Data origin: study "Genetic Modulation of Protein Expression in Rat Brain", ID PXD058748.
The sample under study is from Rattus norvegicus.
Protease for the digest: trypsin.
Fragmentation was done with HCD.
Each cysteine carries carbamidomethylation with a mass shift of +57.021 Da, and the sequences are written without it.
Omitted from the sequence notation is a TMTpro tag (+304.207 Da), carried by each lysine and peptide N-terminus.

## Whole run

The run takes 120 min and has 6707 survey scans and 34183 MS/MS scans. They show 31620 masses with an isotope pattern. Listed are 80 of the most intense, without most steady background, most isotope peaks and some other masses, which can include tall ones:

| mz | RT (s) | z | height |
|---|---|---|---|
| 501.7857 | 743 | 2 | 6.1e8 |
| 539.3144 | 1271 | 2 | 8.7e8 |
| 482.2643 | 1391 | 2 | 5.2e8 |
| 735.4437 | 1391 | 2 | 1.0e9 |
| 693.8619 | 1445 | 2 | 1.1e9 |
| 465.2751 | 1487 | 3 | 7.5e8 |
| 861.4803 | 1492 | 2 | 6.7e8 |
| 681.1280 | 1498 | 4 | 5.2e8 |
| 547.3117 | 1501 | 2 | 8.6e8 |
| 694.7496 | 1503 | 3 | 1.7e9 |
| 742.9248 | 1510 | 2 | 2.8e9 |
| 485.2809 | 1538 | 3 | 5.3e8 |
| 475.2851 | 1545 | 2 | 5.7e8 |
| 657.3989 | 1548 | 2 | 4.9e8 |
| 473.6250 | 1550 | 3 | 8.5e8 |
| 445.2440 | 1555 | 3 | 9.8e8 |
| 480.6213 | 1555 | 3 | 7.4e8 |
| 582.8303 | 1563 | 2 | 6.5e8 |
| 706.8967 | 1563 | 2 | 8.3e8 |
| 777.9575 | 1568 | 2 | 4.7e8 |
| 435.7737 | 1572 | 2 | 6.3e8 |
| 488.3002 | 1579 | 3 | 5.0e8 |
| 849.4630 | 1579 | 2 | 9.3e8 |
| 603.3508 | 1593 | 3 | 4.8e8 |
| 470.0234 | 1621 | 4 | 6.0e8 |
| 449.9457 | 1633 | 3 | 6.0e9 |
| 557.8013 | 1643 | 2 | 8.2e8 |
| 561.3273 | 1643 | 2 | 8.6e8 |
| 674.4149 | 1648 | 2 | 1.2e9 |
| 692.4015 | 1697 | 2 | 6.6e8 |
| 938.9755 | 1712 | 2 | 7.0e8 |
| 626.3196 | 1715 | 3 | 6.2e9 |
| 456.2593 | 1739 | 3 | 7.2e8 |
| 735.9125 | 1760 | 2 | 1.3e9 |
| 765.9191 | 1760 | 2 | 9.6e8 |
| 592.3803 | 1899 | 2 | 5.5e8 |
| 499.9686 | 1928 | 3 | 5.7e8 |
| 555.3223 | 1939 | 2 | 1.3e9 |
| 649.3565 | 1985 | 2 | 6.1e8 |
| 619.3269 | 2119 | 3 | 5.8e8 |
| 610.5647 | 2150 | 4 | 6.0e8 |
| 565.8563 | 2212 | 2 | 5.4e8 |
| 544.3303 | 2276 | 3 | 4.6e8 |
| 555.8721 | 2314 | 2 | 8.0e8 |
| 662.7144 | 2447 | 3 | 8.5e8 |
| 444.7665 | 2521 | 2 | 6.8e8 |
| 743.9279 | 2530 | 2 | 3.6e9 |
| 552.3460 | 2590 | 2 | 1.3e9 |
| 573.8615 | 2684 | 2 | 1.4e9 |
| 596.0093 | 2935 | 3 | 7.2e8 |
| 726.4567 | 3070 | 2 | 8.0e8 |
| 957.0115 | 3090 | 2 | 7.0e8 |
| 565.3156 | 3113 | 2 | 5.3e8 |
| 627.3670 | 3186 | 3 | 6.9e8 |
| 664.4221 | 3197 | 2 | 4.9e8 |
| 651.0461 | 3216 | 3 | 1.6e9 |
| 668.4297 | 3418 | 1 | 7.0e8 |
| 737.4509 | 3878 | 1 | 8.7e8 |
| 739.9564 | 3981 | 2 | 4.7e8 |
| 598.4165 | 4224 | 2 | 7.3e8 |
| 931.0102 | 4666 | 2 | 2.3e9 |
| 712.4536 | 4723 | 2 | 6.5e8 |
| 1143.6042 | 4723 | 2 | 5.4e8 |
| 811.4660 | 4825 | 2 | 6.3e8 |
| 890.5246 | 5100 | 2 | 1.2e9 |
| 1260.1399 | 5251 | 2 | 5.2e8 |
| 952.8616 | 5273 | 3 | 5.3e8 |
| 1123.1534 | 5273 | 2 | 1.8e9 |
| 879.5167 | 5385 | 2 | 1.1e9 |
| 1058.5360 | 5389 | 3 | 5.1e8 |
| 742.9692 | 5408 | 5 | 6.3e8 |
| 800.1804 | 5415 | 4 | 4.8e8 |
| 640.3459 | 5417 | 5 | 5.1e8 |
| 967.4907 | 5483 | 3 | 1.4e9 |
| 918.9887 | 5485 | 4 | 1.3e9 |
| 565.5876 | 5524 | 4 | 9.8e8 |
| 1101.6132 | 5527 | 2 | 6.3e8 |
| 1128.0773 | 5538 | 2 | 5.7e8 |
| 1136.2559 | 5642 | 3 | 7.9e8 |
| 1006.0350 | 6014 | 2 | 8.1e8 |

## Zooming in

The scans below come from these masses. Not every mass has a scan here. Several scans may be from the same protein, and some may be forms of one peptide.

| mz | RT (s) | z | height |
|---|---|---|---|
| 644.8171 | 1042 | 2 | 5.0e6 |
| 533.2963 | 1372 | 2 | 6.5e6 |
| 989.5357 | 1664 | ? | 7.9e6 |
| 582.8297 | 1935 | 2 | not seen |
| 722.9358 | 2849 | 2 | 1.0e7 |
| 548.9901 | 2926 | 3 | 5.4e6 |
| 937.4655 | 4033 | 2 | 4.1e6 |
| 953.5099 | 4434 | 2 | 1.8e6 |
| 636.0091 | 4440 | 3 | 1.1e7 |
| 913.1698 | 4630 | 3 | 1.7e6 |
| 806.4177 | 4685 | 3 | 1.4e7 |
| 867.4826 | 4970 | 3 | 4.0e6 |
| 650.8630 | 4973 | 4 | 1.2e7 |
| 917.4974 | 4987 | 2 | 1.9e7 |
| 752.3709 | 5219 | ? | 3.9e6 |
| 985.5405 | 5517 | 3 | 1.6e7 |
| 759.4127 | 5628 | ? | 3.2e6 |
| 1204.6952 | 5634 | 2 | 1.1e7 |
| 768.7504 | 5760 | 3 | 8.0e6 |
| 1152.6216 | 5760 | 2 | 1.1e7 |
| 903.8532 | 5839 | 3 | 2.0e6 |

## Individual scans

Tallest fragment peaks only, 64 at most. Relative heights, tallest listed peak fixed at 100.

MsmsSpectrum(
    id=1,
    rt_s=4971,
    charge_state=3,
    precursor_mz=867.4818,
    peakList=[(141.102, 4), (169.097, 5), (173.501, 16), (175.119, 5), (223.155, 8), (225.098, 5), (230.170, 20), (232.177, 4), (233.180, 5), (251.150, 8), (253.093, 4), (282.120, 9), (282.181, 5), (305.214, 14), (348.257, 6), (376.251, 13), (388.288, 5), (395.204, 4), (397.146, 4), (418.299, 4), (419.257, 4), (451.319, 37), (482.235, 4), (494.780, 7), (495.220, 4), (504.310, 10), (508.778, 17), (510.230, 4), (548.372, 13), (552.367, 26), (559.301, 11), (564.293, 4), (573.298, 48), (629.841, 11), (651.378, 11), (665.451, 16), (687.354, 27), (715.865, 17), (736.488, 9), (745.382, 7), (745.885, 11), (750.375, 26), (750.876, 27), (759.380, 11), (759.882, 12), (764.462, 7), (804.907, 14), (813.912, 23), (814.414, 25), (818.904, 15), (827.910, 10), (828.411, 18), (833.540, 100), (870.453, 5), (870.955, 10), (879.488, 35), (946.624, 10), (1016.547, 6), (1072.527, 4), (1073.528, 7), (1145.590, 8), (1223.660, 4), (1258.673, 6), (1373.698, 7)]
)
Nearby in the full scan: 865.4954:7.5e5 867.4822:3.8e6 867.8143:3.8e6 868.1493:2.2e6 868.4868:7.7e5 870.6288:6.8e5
Plausible peptides:
* AQFLDHEIDGSHLPALTK: confident
Source protein: SH3 and multiple ankyrin repeat domains protein 1 (Shank1, Q9WV48)
Marked peaks: 141.102 [internal-PA-CO]; 169.097 [internal-PA]; 223.155 [internal-HL-CO]; 225.098 [internal-SH]; 251.150 [internal-HL]; 253.093 [internal-DH]; 282.120 [internal-GSH]; 282.181 [internal-LPA]; 305.214 [tag ion]; 348.257 [a1+]; 376.251 [b1+]; 395.204 [internal-GSHL]; 397.146 [internal-DGSH]; 451.319 [y1+]; 495.220 [internal-LDHE]; 504.310 [b2+]; 508.778 [b6++]; 552.367 [y2+]; 564.293 [b7-H2O++]; 573.298 [b7++]; 629.841 [b8++]; 651.378 [b3+]; 665.451 [y3+]; 687.354 [b9++]; 715.865 [b10++]; 736.488 [y4+]; 750.375 [b11-H2O++]; 750.876 [b11-H2O++ M+1]; 759.380 [b11++]; 759.882 [b11++ M+1]; 764.462 [b4+]; 818.904 [b12-H2O++]; 827.910 [b12++]; 828.411 [b12++ M+1]; 833.540 [y5+]; 879.488 [b5+]; 946.624 [y6+]; 1016.547 [b6+]; 1145.590 [b7+]; 1258.673 [b8+]; 1373.698 [b9+]

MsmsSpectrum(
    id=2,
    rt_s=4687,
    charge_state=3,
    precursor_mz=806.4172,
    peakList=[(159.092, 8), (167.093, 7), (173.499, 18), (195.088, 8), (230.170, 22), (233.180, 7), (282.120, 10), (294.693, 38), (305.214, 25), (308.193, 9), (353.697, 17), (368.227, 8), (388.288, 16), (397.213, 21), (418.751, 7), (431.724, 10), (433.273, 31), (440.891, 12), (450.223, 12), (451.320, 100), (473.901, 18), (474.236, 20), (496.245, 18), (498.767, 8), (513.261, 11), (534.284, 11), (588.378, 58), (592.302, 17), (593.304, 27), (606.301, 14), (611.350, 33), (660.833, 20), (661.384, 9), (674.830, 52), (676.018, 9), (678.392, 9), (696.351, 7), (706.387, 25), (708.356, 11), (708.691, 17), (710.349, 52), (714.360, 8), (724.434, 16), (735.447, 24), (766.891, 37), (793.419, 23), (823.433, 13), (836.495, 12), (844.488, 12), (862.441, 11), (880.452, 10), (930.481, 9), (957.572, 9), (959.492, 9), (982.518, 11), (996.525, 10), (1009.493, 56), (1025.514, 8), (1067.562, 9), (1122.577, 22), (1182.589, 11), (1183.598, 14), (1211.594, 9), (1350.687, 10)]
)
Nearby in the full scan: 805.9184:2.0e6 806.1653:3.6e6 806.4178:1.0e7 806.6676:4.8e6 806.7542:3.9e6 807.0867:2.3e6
Plausible peptides:
* QCLSSELLDACTFHK: confident
Source protein: Inhibitor of carbonic anhydrase (Inhca, A0ABK0LXQ3)
Marked peaks: 294.693 [y2++]; 305.214 [tag ion]; 368.227 [y3++]; 418.751 [y4++]; 433.273 [b1+]; 451.320 [y1+]; 498.767 [y5++]; 534.284 [y6++]; 588.378 [y2+]; 593.304 [b2+]; 678.392 [a3+]; 706.387 [b3+]; 735.447 [y3+]; 793.419 [b4+]; 836.495 [y4+]; 862.441 [b5-H2O+]; 880.452 [b5+]; 996.525 [y5+]; 1009.493 [b6+]; 1067.562 [y6+]; 1122.577 [b7+]; 1182.589 [y7+]; 1183.598 [y7+ M+1]; 1350.687 [b9+]

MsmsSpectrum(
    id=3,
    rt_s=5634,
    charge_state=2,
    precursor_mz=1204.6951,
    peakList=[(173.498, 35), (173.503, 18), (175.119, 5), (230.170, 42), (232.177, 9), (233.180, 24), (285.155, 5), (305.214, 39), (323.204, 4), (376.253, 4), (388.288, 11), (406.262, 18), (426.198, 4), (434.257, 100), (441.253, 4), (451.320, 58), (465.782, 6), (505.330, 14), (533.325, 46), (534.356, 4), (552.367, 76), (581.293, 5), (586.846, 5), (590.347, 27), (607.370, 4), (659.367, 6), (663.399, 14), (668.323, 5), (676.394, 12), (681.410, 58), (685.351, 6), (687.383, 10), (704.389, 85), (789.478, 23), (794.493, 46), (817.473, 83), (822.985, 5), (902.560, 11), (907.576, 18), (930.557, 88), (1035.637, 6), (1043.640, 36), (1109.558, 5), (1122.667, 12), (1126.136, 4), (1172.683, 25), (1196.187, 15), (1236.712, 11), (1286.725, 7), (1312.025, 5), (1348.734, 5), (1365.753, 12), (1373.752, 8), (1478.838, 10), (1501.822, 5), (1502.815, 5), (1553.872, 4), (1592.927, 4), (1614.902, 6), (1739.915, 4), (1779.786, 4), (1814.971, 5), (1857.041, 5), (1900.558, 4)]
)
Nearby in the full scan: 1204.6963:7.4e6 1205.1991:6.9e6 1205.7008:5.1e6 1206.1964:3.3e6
Plausible peptides:
* EVGNLLLENSQLLETK: confident
Source protein: C-Jun-amino-terminal kinase-interacting protein 3 (Mapk8ip3, E9PSK7)
Marked peaks: 285.155 [internal-GNL]; 305.214 [tag ion]; 406.262 [a1+]; 434.257 [b1+]; 451.320 [y1+]; 505.330 [a2+]; 533.325 [b2+]; 534.356 [y2-H2O+]; 552.367 [y2+]; 590.347 [b3+]; 663.399 [y3-H2O+]; 676.394 [a4+]; 681.410 [y3+]; 704.389 [b4+]; 789.478 [a5+]; 794.493 [y4+]; 817.473 [b5+]; 902.560 [a6+]; 907.576 [y5+]; 930.557 [b6+]; 1035.637 [y6+]; 1043.640 [b7+]; 1122.667 [y7+]; 1172.683 [b8+]; 1196.187 [prec-NH3++]; 1236.712 [y8+]; 1286.725 [b9+]; 1348.734 [y9-NH3+]; 1365.753 [y9+]; 1373.752 [b10+]; 1478.838 [y10+]; 1501.822 [b11+]; 1502.815 [b11+ M+1]; 1614.902 [b12+]; 1857.041 [b14+]

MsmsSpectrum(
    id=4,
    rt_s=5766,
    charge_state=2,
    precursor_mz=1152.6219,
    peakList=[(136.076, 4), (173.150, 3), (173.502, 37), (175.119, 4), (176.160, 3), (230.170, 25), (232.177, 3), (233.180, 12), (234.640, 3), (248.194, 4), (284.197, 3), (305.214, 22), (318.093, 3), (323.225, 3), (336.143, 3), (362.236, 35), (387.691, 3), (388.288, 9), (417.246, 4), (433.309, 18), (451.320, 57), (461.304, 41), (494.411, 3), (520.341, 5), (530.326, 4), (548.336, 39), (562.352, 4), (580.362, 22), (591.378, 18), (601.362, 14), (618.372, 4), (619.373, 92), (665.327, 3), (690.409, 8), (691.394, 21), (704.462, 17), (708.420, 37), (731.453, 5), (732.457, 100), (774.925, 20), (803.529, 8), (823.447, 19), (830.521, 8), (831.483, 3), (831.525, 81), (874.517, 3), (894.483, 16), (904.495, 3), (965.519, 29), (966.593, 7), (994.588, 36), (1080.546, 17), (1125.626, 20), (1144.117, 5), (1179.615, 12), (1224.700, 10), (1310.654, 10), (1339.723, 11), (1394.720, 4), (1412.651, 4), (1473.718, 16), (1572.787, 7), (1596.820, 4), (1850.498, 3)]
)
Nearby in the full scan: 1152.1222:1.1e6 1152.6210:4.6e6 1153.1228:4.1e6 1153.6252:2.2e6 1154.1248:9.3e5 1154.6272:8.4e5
Plausible peptides:
* GVSAIVYMVDAADQEK: confident
Source protein: Similar to ADP-ribosylation factor-like 10B (Predicted) (Arl8a, A6ICE2)
Marked peaks: 136.076 [Y immonium]; 284.197 [internal-AIV]; 305.214 [tag ion]; 362.236 [b1+]; 433.309 [a2+]; 451.320 [y1+]; 461.304 [b2+]; 520.341 [a3+]; 530.326 [b3-H2O+]; 548.336 [b3+]; 562.352 [y2-H2O+]; 580.362 [y2+]; 591.378 [a4+]; 601.362 [b4-H2O+]; 619.373 [b4+]; 690.409 [y3-H2O+]; 691.394 [y3-NH3+]; 704.462 [a5+]; 708.420 [y3+]; 732.457 [b5+]; 803.529 [a6+]; 823.447 [y4+]; 831.525 [b6+]; 894.483 [y5+]; 965.519 [y6+]; 966.593 [a7+]; 994.588 [b7+]; 1080.546 [y7+]; 1125.626 [b8+]; 1144.117 [prec-NH3++]; 1179.615 [y8+]; 1224.700 [b9+]; 1310.654 [y9+]; 1339.723 [b10+]; 1473.718 [y10+]; 1572.787 [y11+]; 1596.820 [b13+]

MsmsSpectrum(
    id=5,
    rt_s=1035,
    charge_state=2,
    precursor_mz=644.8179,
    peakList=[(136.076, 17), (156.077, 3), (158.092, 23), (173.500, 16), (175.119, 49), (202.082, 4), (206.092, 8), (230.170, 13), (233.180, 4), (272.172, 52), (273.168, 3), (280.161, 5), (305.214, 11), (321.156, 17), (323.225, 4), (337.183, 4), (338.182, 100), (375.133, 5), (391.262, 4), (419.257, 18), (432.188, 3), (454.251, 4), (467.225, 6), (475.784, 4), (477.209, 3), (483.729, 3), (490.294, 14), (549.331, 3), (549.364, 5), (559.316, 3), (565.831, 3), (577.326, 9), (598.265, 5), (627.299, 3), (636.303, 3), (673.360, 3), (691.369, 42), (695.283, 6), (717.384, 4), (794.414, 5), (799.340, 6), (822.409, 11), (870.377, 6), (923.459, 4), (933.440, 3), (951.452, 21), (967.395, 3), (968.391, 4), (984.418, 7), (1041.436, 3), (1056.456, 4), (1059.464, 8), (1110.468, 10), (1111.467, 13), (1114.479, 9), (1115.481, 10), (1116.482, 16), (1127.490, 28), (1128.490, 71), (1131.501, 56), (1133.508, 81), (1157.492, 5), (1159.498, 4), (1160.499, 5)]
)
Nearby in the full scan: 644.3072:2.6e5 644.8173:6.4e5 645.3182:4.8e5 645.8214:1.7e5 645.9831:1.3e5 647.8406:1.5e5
Plausible peptides:
* NASNMEYR: confident
Source protein: Neuroplastin (Nptn, P97546)
Marked peaks: 136.076 [Y immonium]; 158.092 [y1-NH3+]; 175.119 [y1+]; 202.082 [internal-SN]; 305.214 [tag ion]; 321.156 [y2-NH3+]; 338.182 [y2+]; 375.133 [internal-NME]; 391.262 [a1+]; 419.257 [b1+]; 467.225 [y3+]; 490.294 [b2+]; 549.331 [a3+]; 559.316 [b3-H2O+]; 577.326 [b3+]; 598.265 [y4+]; 636.303 [prec-NH3++]; 673.360 [b4-H2O+]; 691.369 [b4+]; 695.283 [y5-NH3+]; 794.414 [a5+]; 799.340 [y6+]; 822.409 [b5+]; 870.377 [y7+]; 923.459 [a6+]; 933.440 [b6-H2O+]; 951.452 [b6+]

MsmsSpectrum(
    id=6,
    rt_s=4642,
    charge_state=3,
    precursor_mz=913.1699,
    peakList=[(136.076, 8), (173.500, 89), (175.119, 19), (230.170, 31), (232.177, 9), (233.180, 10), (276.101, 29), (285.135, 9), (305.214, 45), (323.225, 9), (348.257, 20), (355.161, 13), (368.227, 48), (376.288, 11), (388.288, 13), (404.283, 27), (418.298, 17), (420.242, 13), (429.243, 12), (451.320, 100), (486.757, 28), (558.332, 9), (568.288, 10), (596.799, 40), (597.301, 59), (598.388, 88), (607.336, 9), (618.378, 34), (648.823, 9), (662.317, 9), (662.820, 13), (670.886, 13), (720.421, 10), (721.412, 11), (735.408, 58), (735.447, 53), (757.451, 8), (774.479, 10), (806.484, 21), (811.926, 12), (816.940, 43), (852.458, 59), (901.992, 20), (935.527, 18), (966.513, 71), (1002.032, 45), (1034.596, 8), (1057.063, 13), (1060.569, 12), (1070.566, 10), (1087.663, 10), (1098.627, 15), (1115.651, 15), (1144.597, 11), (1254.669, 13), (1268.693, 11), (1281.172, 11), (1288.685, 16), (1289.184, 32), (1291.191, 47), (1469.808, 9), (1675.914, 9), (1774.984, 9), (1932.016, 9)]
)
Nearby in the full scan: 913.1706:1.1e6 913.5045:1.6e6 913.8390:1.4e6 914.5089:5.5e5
Plausible peptides:
* VVDRPMLPQEYAVEAHFK: confident
Source protein: ArfGAP with dual PH domains 1 (Adap1, A0A8I5ZRW6)
Marked peaks: 136.076 [Y immonium]; 285.135 [internal-HF]; 305.214 [tag ion]; 355.161 [internal-PQE]; 368.227 [y3++]; 376.288 [a1+]; 404.283 [b1+]; 451.320 [y1+]; 558.332 [b7++]; 598.388 [y2+]; 618.378 [b3+]; 670.886 [b9++]; 735.408 [b10++]; 735.447 [y3+]; 757.451 [b4-NH3+]; 774.479 [b4+]; 806.484 [y4+]; 811.926 [y11++]; 816.940 [b11++]; 852.458 [b12++]; 901.992 [b13++]; 935.527 [y5+]; 966.513 [b14++]; 1002.032 [b15++]; 1034.596 [y6+]; 1060.569 [y15++]; 1070.566 [b16++]; 1087.663 [a7+]; 1098.627 [b7-NH3+]; 1115.651 [b7+]; 1268.693 [y8+]; 1469.808 [b10+]; 1932.016 [b14+]

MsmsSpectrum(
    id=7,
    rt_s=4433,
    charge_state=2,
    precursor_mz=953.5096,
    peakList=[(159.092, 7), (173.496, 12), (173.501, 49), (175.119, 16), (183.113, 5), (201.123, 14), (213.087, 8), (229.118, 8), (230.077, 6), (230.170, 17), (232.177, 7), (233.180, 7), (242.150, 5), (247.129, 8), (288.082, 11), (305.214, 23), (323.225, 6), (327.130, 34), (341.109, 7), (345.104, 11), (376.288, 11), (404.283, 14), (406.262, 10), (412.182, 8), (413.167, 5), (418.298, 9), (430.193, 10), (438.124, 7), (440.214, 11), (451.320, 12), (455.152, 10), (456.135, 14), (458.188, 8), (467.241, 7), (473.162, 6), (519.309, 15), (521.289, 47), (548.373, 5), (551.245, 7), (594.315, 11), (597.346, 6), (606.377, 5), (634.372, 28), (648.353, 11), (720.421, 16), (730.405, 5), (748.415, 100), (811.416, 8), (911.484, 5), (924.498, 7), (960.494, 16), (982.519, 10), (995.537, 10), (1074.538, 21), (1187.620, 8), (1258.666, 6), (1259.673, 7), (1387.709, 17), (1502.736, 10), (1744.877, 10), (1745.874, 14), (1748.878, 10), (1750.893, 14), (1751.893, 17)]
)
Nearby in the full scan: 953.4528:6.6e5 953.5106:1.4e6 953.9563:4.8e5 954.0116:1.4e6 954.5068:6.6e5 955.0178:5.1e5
Plausible peptides:
* VDEYLAWQHTALR: confident
Source protein: glutathione transferase (Gstt3, A0A8I6GKZ0)
Marked peaks: 159.092 [W immonium]; 175.119 [y1+]; 305.214 [tag ion]; 376.288 [a1+]; 404.283 [b1+]; 519.309 [b2+]; 597.346 [y5+]; 648.353 [b3+]; 811.416 [b4+]; 911.484 [y7+]; 924.498 [b5+]; 982.519 [y8+]; 995.537 [b6+]; 1258.666 [y10+]; 1259.673 [y10+ M+1]; 1387.709 [y11+]; 1502.736 [y12+]

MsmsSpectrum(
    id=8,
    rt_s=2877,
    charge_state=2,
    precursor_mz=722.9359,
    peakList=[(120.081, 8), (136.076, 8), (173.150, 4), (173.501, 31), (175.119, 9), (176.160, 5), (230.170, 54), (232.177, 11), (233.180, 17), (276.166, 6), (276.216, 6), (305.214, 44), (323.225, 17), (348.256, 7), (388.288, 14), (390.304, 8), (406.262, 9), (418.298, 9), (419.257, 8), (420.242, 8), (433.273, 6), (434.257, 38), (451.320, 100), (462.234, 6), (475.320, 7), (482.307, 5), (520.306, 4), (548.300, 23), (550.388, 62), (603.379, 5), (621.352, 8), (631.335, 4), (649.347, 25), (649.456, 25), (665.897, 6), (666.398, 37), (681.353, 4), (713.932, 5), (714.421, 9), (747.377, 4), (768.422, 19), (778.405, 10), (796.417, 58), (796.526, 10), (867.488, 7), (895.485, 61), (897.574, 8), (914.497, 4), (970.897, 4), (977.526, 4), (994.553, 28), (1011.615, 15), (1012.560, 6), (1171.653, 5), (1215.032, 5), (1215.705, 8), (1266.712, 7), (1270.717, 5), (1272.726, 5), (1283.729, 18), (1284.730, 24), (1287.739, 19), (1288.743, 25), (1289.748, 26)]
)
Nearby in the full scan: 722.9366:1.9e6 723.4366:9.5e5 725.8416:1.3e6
Plausible peptides:
* ENTFVVK: confident
Source protein: SH2B adapter protein 1 (Sh2b1, Q62985)
Marked peaks: 120.081 [F immonium]; 305.214 [tag ion]; 406.262 [a1+]; 434.257 [b1+]; 451.320 [y1+]; 462.234 [internal-NTFV]; 520.306 [a2+]; 548.300 [b2+]; 550.388 [y2+]; 621.352 [a3+]; 631.335 [b3-H2O+]; 649.347 [b3+]; 649.456 [y3+]; 713.932 [prec-H2O++]; 714.421 [prec-NH3++]; 768.422 [a4+]; 778.405 [b4-H2O+]; 796.417 [b4+]; 796.526 [y4+]; 867.488 [a5+]; 895.485 [b5+]; 897.574 [y5+]; 977.526 [b6-NH3+]; 994.553 [b6+]; 1011.615 [y6+]

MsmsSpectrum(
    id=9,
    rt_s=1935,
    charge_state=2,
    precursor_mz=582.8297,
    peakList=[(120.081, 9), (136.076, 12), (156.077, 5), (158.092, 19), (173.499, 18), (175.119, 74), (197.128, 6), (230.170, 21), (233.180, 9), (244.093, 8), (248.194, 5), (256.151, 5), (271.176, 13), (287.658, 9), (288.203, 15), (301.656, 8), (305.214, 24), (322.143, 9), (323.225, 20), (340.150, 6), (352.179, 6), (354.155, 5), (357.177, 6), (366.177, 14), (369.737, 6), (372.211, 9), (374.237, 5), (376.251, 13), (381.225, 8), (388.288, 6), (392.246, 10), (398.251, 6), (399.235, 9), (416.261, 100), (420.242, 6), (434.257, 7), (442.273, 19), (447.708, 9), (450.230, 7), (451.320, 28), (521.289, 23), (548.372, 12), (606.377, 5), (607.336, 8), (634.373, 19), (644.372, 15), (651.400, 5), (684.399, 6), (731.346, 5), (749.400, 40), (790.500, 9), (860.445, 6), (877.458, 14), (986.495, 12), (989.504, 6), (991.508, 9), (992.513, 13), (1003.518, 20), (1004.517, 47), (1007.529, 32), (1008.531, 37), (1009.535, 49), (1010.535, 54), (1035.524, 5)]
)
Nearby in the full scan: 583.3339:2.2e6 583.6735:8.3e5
Plausible peptides:
* SELDQLR: fairly confident
Source protein: Guanine nucleotide-binding protein G(I)/G(S)/G(T) subunit beta-1 (Gnb1, P54311)
Marked peaks: 158.092 [y1-NH3+]; 175.119 [y1+]; 271.176 [y2-NH3+]; 288.203 [y2+]; 305.214 [tag ion]; 357.177 [internal-LDQ]; 392.246 [b1+]; 398.251 [y3-H2O+]; 399.235 [y3-NH3+]; 416.261 [y3+]; 521.289 [b2+]; 606.377 [a3+]; 634.373 [b3+]; 644.372 [y5+]; 749.400 [b4+]; 877.458 [b5+]

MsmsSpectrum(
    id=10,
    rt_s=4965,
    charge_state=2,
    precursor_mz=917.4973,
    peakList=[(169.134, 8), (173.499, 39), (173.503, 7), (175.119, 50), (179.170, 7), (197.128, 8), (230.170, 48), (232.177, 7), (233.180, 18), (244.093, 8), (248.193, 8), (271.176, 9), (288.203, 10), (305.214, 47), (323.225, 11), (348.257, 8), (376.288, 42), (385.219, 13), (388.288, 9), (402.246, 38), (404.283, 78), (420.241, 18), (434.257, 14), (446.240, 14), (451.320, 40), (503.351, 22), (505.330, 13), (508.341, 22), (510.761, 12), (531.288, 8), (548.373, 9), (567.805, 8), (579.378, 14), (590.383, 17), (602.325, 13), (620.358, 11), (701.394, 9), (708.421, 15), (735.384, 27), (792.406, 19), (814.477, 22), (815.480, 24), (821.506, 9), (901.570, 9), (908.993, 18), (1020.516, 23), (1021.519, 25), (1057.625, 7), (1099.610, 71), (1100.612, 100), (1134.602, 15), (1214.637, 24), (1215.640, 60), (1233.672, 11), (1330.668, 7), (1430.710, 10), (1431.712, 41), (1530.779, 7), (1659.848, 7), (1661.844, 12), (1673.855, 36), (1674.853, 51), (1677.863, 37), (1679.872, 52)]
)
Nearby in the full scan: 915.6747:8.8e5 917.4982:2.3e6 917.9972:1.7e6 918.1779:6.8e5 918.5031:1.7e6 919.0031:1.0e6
Plausible peptides:
* VTDDGVELVAENLR: confident
Source protein: F-box/LRR-repeat protein 16 (Fbxl16, Q5MJ12)
Marked peaks: 175.119 [y1+]; 271.176 [y2-NH3+]; 288.203 [y2+]; 305.214 [tag ion]; 376.288 [a1+]; 385.219 [y3-NH3+]; 402.246 [y3+]; 404.283 [b1+]; 505.330 [b2+]; 531.288 [y4+]; 602.325 [y5+]; 620.358 [b3+]; 701.394 [y6+]; 735.384 [b4+]; 792.406 [b5+]; 814.477 [y7+]; 1020.516 [b7+]; 1021.519 [b7+ M+1]; 1099.610 [y10+]; 1214.637 [y11+]; 1430.710 [y13+]

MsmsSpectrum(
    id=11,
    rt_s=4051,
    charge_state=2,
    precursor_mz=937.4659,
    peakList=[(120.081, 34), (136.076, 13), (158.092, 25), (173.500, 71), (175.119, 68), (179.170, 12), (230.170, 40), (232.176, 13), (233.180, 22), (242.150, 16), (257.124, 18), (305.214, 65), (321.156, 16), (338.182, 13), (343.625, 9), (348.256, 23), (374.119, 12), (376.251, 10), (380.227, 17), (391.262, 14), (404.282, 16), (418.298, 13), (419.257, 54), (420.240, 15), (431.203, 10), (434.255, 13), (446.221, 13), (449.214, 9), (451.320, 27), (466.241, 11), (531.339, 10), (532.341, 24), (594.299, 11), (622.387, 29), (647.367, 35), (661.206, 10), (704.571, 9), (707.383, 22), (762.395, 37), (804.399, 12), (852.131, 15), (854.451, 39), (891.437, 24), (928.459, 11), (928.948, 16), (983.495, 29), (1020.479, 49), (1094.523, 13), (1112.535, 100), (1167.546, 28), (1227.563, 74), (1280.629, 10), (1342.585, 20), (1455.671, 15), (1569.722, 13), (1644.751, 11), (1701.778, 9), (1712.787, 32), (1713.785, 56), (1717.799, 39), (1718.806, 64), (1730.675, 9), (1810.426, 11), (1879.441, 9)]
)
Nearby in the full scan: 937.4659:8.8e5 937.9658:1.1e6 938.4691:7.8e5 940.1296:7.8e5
Plausible peptides:
* NLDDEEFLQQYR: confident
Source protein: Phosducin-like protein (Pdcl, Q63737)
Marked peaks: 120.081 [F immonium]; 136.076 [Y immonium]; 158.092 [y1-NH3+]; 175.119 [y1+]; 242.150 [internal-LQ]; 257.124 [internal-QQ]; 305.214 [tag ion]; 321.156 [y2-NH3+]; 338.182 [y2+]; 374.119 [internal-DEE]; 391.262 [a1+]; 419.257 [b1+]; 449.214 [y3-NH3+]; 466.241 [y3+]; 532.341 [b2+]; 594.299 [y4+]; 647.367 [b3+]; 707.383 [y5+]; 762.395 [b4+]; 854.451 [y6+]; 891.437 [b5+]; 928.459 [prec-H2O++]; 928.948 [prec-NH3++]; 983.495 [y7+]; 1020.479 [b6+]; 1094.523 [y8-H2O+]; 1112.535 [y8+]; 1167.546 [b7+]; 1227.563 [y9+]; 1280.629 [b8+]; 1342.585 [y10+]; 1455.671 [y11+]

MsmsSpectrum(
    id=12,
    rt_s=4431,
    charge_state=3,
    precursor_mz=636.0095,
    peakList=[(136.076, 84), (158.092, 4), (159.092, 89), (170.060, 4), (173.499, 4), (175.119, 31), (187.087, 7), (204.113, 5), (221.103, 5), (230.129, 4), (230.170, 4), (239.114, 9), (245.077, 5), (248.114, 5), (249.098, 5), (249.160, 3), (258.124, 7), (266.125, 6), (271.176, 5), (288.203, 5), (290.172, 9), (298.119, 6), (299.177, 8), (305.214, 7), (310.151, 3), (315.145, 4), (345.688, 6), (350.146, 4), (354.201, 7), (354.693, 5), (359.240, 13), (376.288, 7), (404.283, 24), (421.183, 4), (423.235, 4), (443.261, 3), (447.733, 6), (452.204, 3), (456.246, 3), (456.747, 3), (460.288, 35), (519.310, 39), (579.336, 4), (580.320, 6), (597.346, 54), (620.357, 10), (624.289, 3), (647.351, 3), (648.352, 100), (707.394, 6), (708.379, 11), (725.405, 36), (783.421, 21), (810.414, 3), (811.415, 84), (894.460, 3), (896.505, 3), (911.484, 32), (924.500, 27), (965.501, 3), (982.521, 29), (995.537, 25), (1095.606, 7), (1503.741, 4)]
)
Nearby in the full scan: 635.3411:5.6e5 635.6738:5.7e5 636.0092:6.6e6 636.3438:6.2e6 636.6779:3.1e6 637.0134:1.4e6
Same neutral mass as scan 7, in a different charge state and at about the same time. Shared peaks include scan 7's b3+, b4+, b5+, b6+, y1+, y5+, y7+ and y8+.
Plausible peptides:
* VDEYLAWQHTALR: confident
Source protein: glutathione transferase (Gstt3, A0A8I6GKZ0)
Marked peaks: 136.076 [Y immonium]; 158.092 [y1-NH3+]; 159.092 [W immonium]; 175.119 [y1+]; 221.103 [internal-HT-H2O]; 230.129 [internal-AW-CO]; 239.114 [internal-HT]; 245.077 [internal-DE]; 258.124 [internal-AW]; 266.125 [internal-QH]; 271.176 [y2-NH3+]; 288.203 [y2+]; 290.172 [y5-H2O++]; 299.177 [y5++]; 305.214 [tag ion]; 310.151 [internal-HTA]; 315.145 [internal-WQ]; 354.201 [y6-H2O++]; 354.693 [y6-NH3++]; 359.240 [y3+]; 376.288 [a1+]; 404.283 [b1+]; 423.235 [internal-HTAL]; 443.261 [y4-NH3+]; 447.733 [y7-NH3++]; 452.204 [internal-WQH]; 456.246 [y7++]; 456.747 [y7++ M+1]; 460.288 [y4+]; 519.310 [b2+]; 579.336 [y5-H2O+]; 580.320 [y5-NH3+]; 597.346 [y5+]; 620.357 [a3+]; 648.352 [b3+]; 707.394 [y6-H2O+]; 708.379 [y6-NH3+]; 725.405 [y6+]; 783.421 [a4+]; 811.415 [b4+]; 894.460 [y7-NH3+]; 896.505 [a5+]; 911.484 [y7+]; 924.500 [b5+]; 965.501 [y8-NH3+]; 982.521 [y8+]; 995.537 [b6+]; 1095.606 [y9+]

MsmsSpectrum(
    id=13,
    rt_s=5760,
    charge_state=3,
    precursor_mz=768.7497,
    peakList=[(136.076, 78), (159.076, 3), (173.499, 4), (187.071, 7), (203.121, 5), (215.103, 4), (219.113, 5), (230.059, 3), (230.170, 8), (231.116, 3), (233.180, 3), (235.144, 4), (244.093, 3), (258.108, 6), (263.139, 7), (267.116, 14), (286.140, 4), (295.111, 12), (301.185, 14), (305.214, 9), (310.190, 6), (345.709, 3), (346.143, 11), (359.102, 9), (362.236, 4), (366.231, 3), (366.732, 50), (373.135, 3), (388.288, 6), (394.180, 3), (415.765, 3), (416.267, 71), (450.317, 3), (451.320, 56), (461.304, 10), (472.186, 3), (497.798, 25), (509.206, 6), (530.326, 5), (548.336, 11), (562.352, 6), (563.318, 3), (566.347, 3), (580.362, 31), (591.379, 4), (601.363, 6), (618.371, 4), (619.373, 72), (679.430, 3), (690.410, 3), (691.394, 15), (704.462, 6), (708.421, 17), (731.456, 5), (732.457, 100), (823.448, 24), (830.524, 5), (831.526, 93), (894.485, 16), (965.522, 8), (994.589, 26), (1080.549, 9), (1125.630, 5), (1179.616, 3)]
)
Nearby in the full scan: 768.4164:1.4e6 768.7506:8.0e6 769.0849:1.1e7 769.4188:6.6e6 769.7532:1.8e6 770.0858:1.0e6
The same neutral mass as scan 4, in a different charge state and at about the same time. Recurring here: that scan's y1+, y2+, y3+, y4+, y5+, y6+, y7+ and y8+.
Plausible peptides:
* GVSAIVYMVDAADQEK: confident
Source protein: Similar to ADP-ribosylation factor-like 10B (Predicted) (Arl8a, A6ICE2)
Marked peaks: 136.076 [Y immonium]; 159.076 [internal-SA]; 187.071 [internal-DA]; 203.121 [internal-MV-CO]; 215.103 [internal-VD]; 231.116 [internal-MV]; 235.144 [internal-VY-CO]; 244.093 [internal-DQ]; 258.108 [internal-QE]; 263.139 [internal-VY]; 267.116 [internal-YM-CO]; 286.140 [internal-VDA]; 295.111 [internal-YM]; 305.214 [tag ion]; 345.709 [y3-H2O++]; 346.143 [internal-MVD]; 362.236 [b1+]; 373.135 [internal-DQE]; 394.180 [internal-VYM]; 451.320 [y1+]; 461.304 [b2+]; 509.206 [internal-YMVD]; 530.326 [b3-H2O+]; 548.336 [b3+]; 562.352 [y2-H2O+]; 580.362 [y2+]; 591.379 [a4+]; 601.363 [b4-H2O+]; 619.373 [b4+]; 690.410 [y3-H2O+]; 691.394 [y3-NH3+]; 704.462 [a5+]; 708.421 [y3+]; 732.457 [b5+]; 823.448 [y4+]; 831.526 [b6+]; 894.485 [y5+]; 965.522 [y6+]; 994.589 [b7+]; 1080.549 [y7+]; 1125.630 [b8+]; 1179.616 [y8+]

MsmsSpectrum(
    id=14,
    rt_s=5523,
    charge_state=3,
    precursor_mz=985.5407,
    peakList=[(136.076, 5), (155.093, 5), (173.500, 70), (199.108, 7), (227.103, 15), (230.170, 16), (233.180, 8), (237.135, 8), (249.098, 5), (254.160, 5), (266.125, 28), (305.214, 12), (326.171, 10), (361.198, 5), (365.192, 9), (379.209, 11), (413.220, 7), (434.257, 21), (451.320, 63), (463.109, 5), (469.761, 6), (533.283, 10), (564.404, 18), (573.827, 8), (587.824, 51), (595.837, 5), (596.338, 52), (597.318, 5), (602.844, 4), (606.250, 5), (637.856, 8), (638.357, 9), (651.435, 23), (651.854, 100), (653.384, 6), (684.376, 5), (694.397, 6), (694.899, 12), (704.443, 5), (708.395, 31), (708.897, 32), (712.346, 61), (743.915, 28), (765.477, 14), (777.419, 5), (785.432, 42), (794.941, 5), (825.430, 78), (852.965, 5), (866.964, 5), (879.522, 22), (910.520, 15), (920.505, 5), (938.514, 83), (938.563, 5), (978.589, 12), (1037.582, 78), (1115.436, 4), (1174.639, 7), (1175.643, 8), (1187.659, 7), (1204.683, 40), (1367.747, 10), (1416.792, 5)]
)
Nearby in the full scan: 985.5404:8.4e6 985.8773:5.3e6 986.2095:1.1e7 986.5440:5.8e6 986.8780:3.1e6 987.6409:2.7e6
Plausible peptides:
* EYDLIVHQLATYPEVNNSIK: confident
Source protein: Vacuolar protein sorting-associated protein 26A (Vps26a, Q6AY86)
Marked peaks: 136.076 [Y immonium]; 199.108 [internal-PE-CO]; 227.103 [internal-PE]; 237.135 [internal-VH]; 266.125 [internal-HQ]; 305.214 [tag ion]; 326.171 [internal-PEV]; 365.192 [internal-VHQ]; 379.209 [internal-HQL]; 434.257 [b1+]; 451.320 [y1+]; 564.404 [y2+]; 587.824 [b7++]; 597.318 [b2+]; 602.844 [y8++]; 651.435 [y3+]; 651.854 [b8++]; 684.376 [y9++]; 708.395 [b9++]; 708.897 [b9++ M+1]; 712.346 [b3+]; 743.915 [b10++]; 765.477 [y4+]; 785.432 [b11-H2O++]; 825.430 [b4+]; 866.964 [b12-H2O++]; 879.522 [y5+]; 910.520 [a5+]; 920.505 [b5-H2O+]; 938.514 [b5+]; 978.589 [y6+]; 1037.582 [b6+]; 1174.639 [b7+]; 1175.643 [b7+ M+1]; 1187.659 [y8-NH3+]; 1204.683 [y8+]; 1367.747 [y9+]

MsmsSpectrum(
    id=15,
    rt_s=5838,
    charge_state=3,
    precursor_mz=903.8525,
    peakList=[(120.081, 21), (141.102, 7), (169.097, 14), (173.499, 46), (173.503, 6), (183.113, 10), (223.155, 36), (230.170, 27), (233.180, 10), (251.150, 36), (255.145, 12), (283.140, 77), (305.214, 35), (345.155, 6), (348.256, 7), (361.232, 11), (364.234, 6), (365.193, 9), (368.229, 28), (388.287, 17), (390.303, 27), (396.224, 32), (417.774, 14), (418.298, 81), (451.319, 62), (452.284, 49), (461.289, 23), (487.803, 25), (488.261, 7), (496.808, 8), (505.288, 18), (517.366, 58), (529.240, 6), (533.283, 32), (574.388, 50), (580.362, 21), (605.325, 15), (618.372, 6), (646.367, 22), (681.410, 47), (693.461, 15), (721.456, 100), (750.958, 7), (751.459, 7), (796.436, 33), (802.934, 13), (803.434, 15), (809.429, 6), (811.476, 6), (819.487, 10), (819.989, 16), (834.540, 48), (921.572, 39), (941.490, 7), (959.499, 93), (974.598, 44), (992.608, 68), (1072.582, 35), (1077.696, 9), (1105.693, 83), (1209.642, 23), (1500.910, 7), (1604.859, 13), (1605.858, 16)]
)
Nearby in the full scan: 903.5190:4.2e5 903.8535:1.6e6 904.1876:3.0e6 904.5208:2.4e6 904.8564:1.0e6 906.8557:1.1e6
Plausible peptides:
* LVGFISAIPANIHIYDTEK: confident
Source protein: Glycylpeptide N-tetradecanoyltransferase 1 (Nmt1, Q8K1Q0)
Marked peaks: 120.081 [F immonium]; 141.102 [internal-PA-CO]; 169.097 [internal-PA]; 223.155 [internal-IH-CO]; 251.150 [internal-IH]; 283.140 [internal-PAN]; 305.214 [tag ion]; 364.234 [internal-IHI]; 365.193 [internal-NIH]; 390.303 [a1+]; 396.224 [internal-IPAN]; 418.298 [b1+]; 451.319 [y1+]; 517.366 [b2+]; 529.240 [internal-HIYD]; 533.283 [internal-PANIH]; 574.388 [b3+]; 580.362 [y2+]; 605.325 [y7++]; 646.367 [internal-PANIHI]; 681.410 [y3+]; 693.461 [a4+]; 721.456 [b4+]; 796.436 [y4+]; 802.934 [y11++]; 803.434 [y11++ M+1]; 819.487 [b13++]; 819.989 [b13++ M+1]; 834.540 [b5+]; 921.572 [b6+]; 941.490 [y5-H2O+]; 959.499 [y5+]; 974.598 [b7-H2O+]; 992.608 [b7+]; 1072.582 [y6+]; 1077.696 [a8+]; 1105.693 [b8+]; 1209.642 [y7+]; 1500.910 [b12+]; 1604.859 [y11+]; 1605.858 [y11+ M+1]

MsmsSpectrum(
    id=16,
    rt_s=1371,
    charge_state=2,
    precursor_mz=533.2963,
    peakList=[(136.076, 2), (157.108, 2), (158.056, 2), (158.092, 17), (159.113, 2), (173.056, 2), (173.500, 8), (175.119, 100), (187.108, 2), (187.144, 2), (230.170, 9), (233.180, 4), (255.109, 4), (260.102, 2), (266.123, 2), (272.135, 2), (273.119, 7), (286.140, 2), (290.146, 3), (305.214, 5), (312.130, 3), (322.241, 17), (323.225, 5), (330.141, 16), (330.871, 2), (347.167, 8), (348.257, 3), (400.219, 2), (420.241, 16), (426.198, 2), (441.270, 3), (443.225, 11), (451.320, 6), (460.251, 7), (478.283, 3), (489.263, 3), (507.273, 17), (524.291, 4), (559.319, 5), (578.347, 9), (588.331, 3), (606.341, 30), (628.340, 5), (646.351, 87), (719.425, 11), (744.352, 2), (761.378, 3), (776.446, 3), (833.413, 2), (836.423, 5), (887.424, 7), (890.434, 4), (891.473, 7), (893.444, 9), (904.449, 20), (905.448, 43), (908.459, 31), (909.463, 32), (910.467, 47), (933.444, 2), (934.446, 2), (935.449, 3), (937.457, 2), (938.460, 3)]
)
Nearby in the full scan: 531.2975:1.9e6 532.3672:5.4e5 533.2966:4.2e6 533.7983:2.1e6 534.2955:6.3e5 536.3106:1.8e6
Plausible peptides:
* DSVLGDR: confident
Source protein: Phosphoinositide phospholipase C (Plch2, A0A8I6GLE1)
Marked peaks: 157.108 [y1-H2O+]; 158.092 [y1-NH3+]; 159.113 [internal-SV-CO]; 173.056 [internal-GD]; 175.119 [y1+]; 187.108 [internal-SV]; 272.135 [y2-H2O+]; 273.119 [y2-NH3+]; 286.140 [internal-LGD]; 290.146 [y2+]; 305.214 [tag ion]; 330.141 [y3-NH3+]; 347.167 [y3+]; 420.241 [b1+]; 443.225 [y4-NH3+]; 460.251 [y4+]; 489.263 [b2-H2O+]; 507.273 [b2+]; 524.291 [prec-H2O++]; 559.319 [y5+]; 578.347 [a3+]; 588.331 [b3-H2O+]; 606.341 [b3+]; 628.340 [y6-H2O+]; 646.351 [y6+]; 719.425 [b4+]; 776.446 [b5+]; 891.473 [b6+]

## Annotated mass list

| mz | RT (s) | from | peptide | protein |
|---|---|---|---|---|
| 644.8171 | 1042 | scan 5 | NASNMEYR | Nptn |
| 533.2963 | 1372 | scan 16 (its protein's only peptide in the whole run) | DSVLGDR | Plch2 (rests on one peptide) |
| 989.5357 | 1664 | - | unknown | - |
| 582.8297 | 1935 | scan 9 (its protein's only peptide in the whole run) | SELDQLR | Gnb1 (rests on one peptide) |
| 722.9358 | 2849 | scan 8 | ENTFVVK | Sh2b1 |
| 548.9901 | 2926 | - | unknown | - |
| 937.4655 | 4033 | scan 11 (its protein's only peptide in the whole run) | NLDDEEFLQQYR | Pdcl (rests on one peptide) |
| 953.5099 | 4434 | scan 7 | VDEYLAWQHTALR | Gstt3 |
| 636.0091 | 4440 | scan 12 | VDEYLAWQHTALR | Gstt3 |
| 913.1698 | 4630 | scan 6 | VVDRPMLPQEYAVEAHFK | Adap1 |
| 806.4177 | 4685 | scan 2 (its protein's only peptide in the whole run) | QCLSSELLDACTFHK | Inhca (rests on one peptide) |
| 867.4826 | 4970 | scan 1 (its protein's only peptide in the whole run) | AQFLDHEIDGSHLPALTK | Shank1 (rests on one peptide) |
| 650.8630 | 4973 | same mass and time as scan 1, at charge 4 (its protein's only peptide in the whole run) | AQFLDHEIDGSHLPALTK | Shank1 (rests on one peptide) |
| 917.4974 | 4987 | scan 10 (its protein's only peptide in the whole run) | VTDDGVELVAENLR | Fbxl16 (rests on one peptide) |
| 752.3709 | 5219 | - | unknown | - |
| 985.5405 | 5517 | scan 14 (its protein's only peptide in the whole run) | EYDLIVHQLATYPEVNNSIK | Vps26a (rests on one peptide) |
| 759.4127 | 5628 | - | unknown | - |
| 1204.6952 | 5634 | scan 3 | EVGNLLLENSQLLETK | Mapk8ip3 |
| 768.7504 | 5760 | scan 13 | GVSAIVYMVDAADQEK | Arl8a |
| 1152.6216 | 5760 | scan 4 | GVSAIVYMVDAADQEK | Arl8a |
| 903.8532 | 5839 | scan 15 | LVGFISAIPANIHIYDTEK | Nmt1 |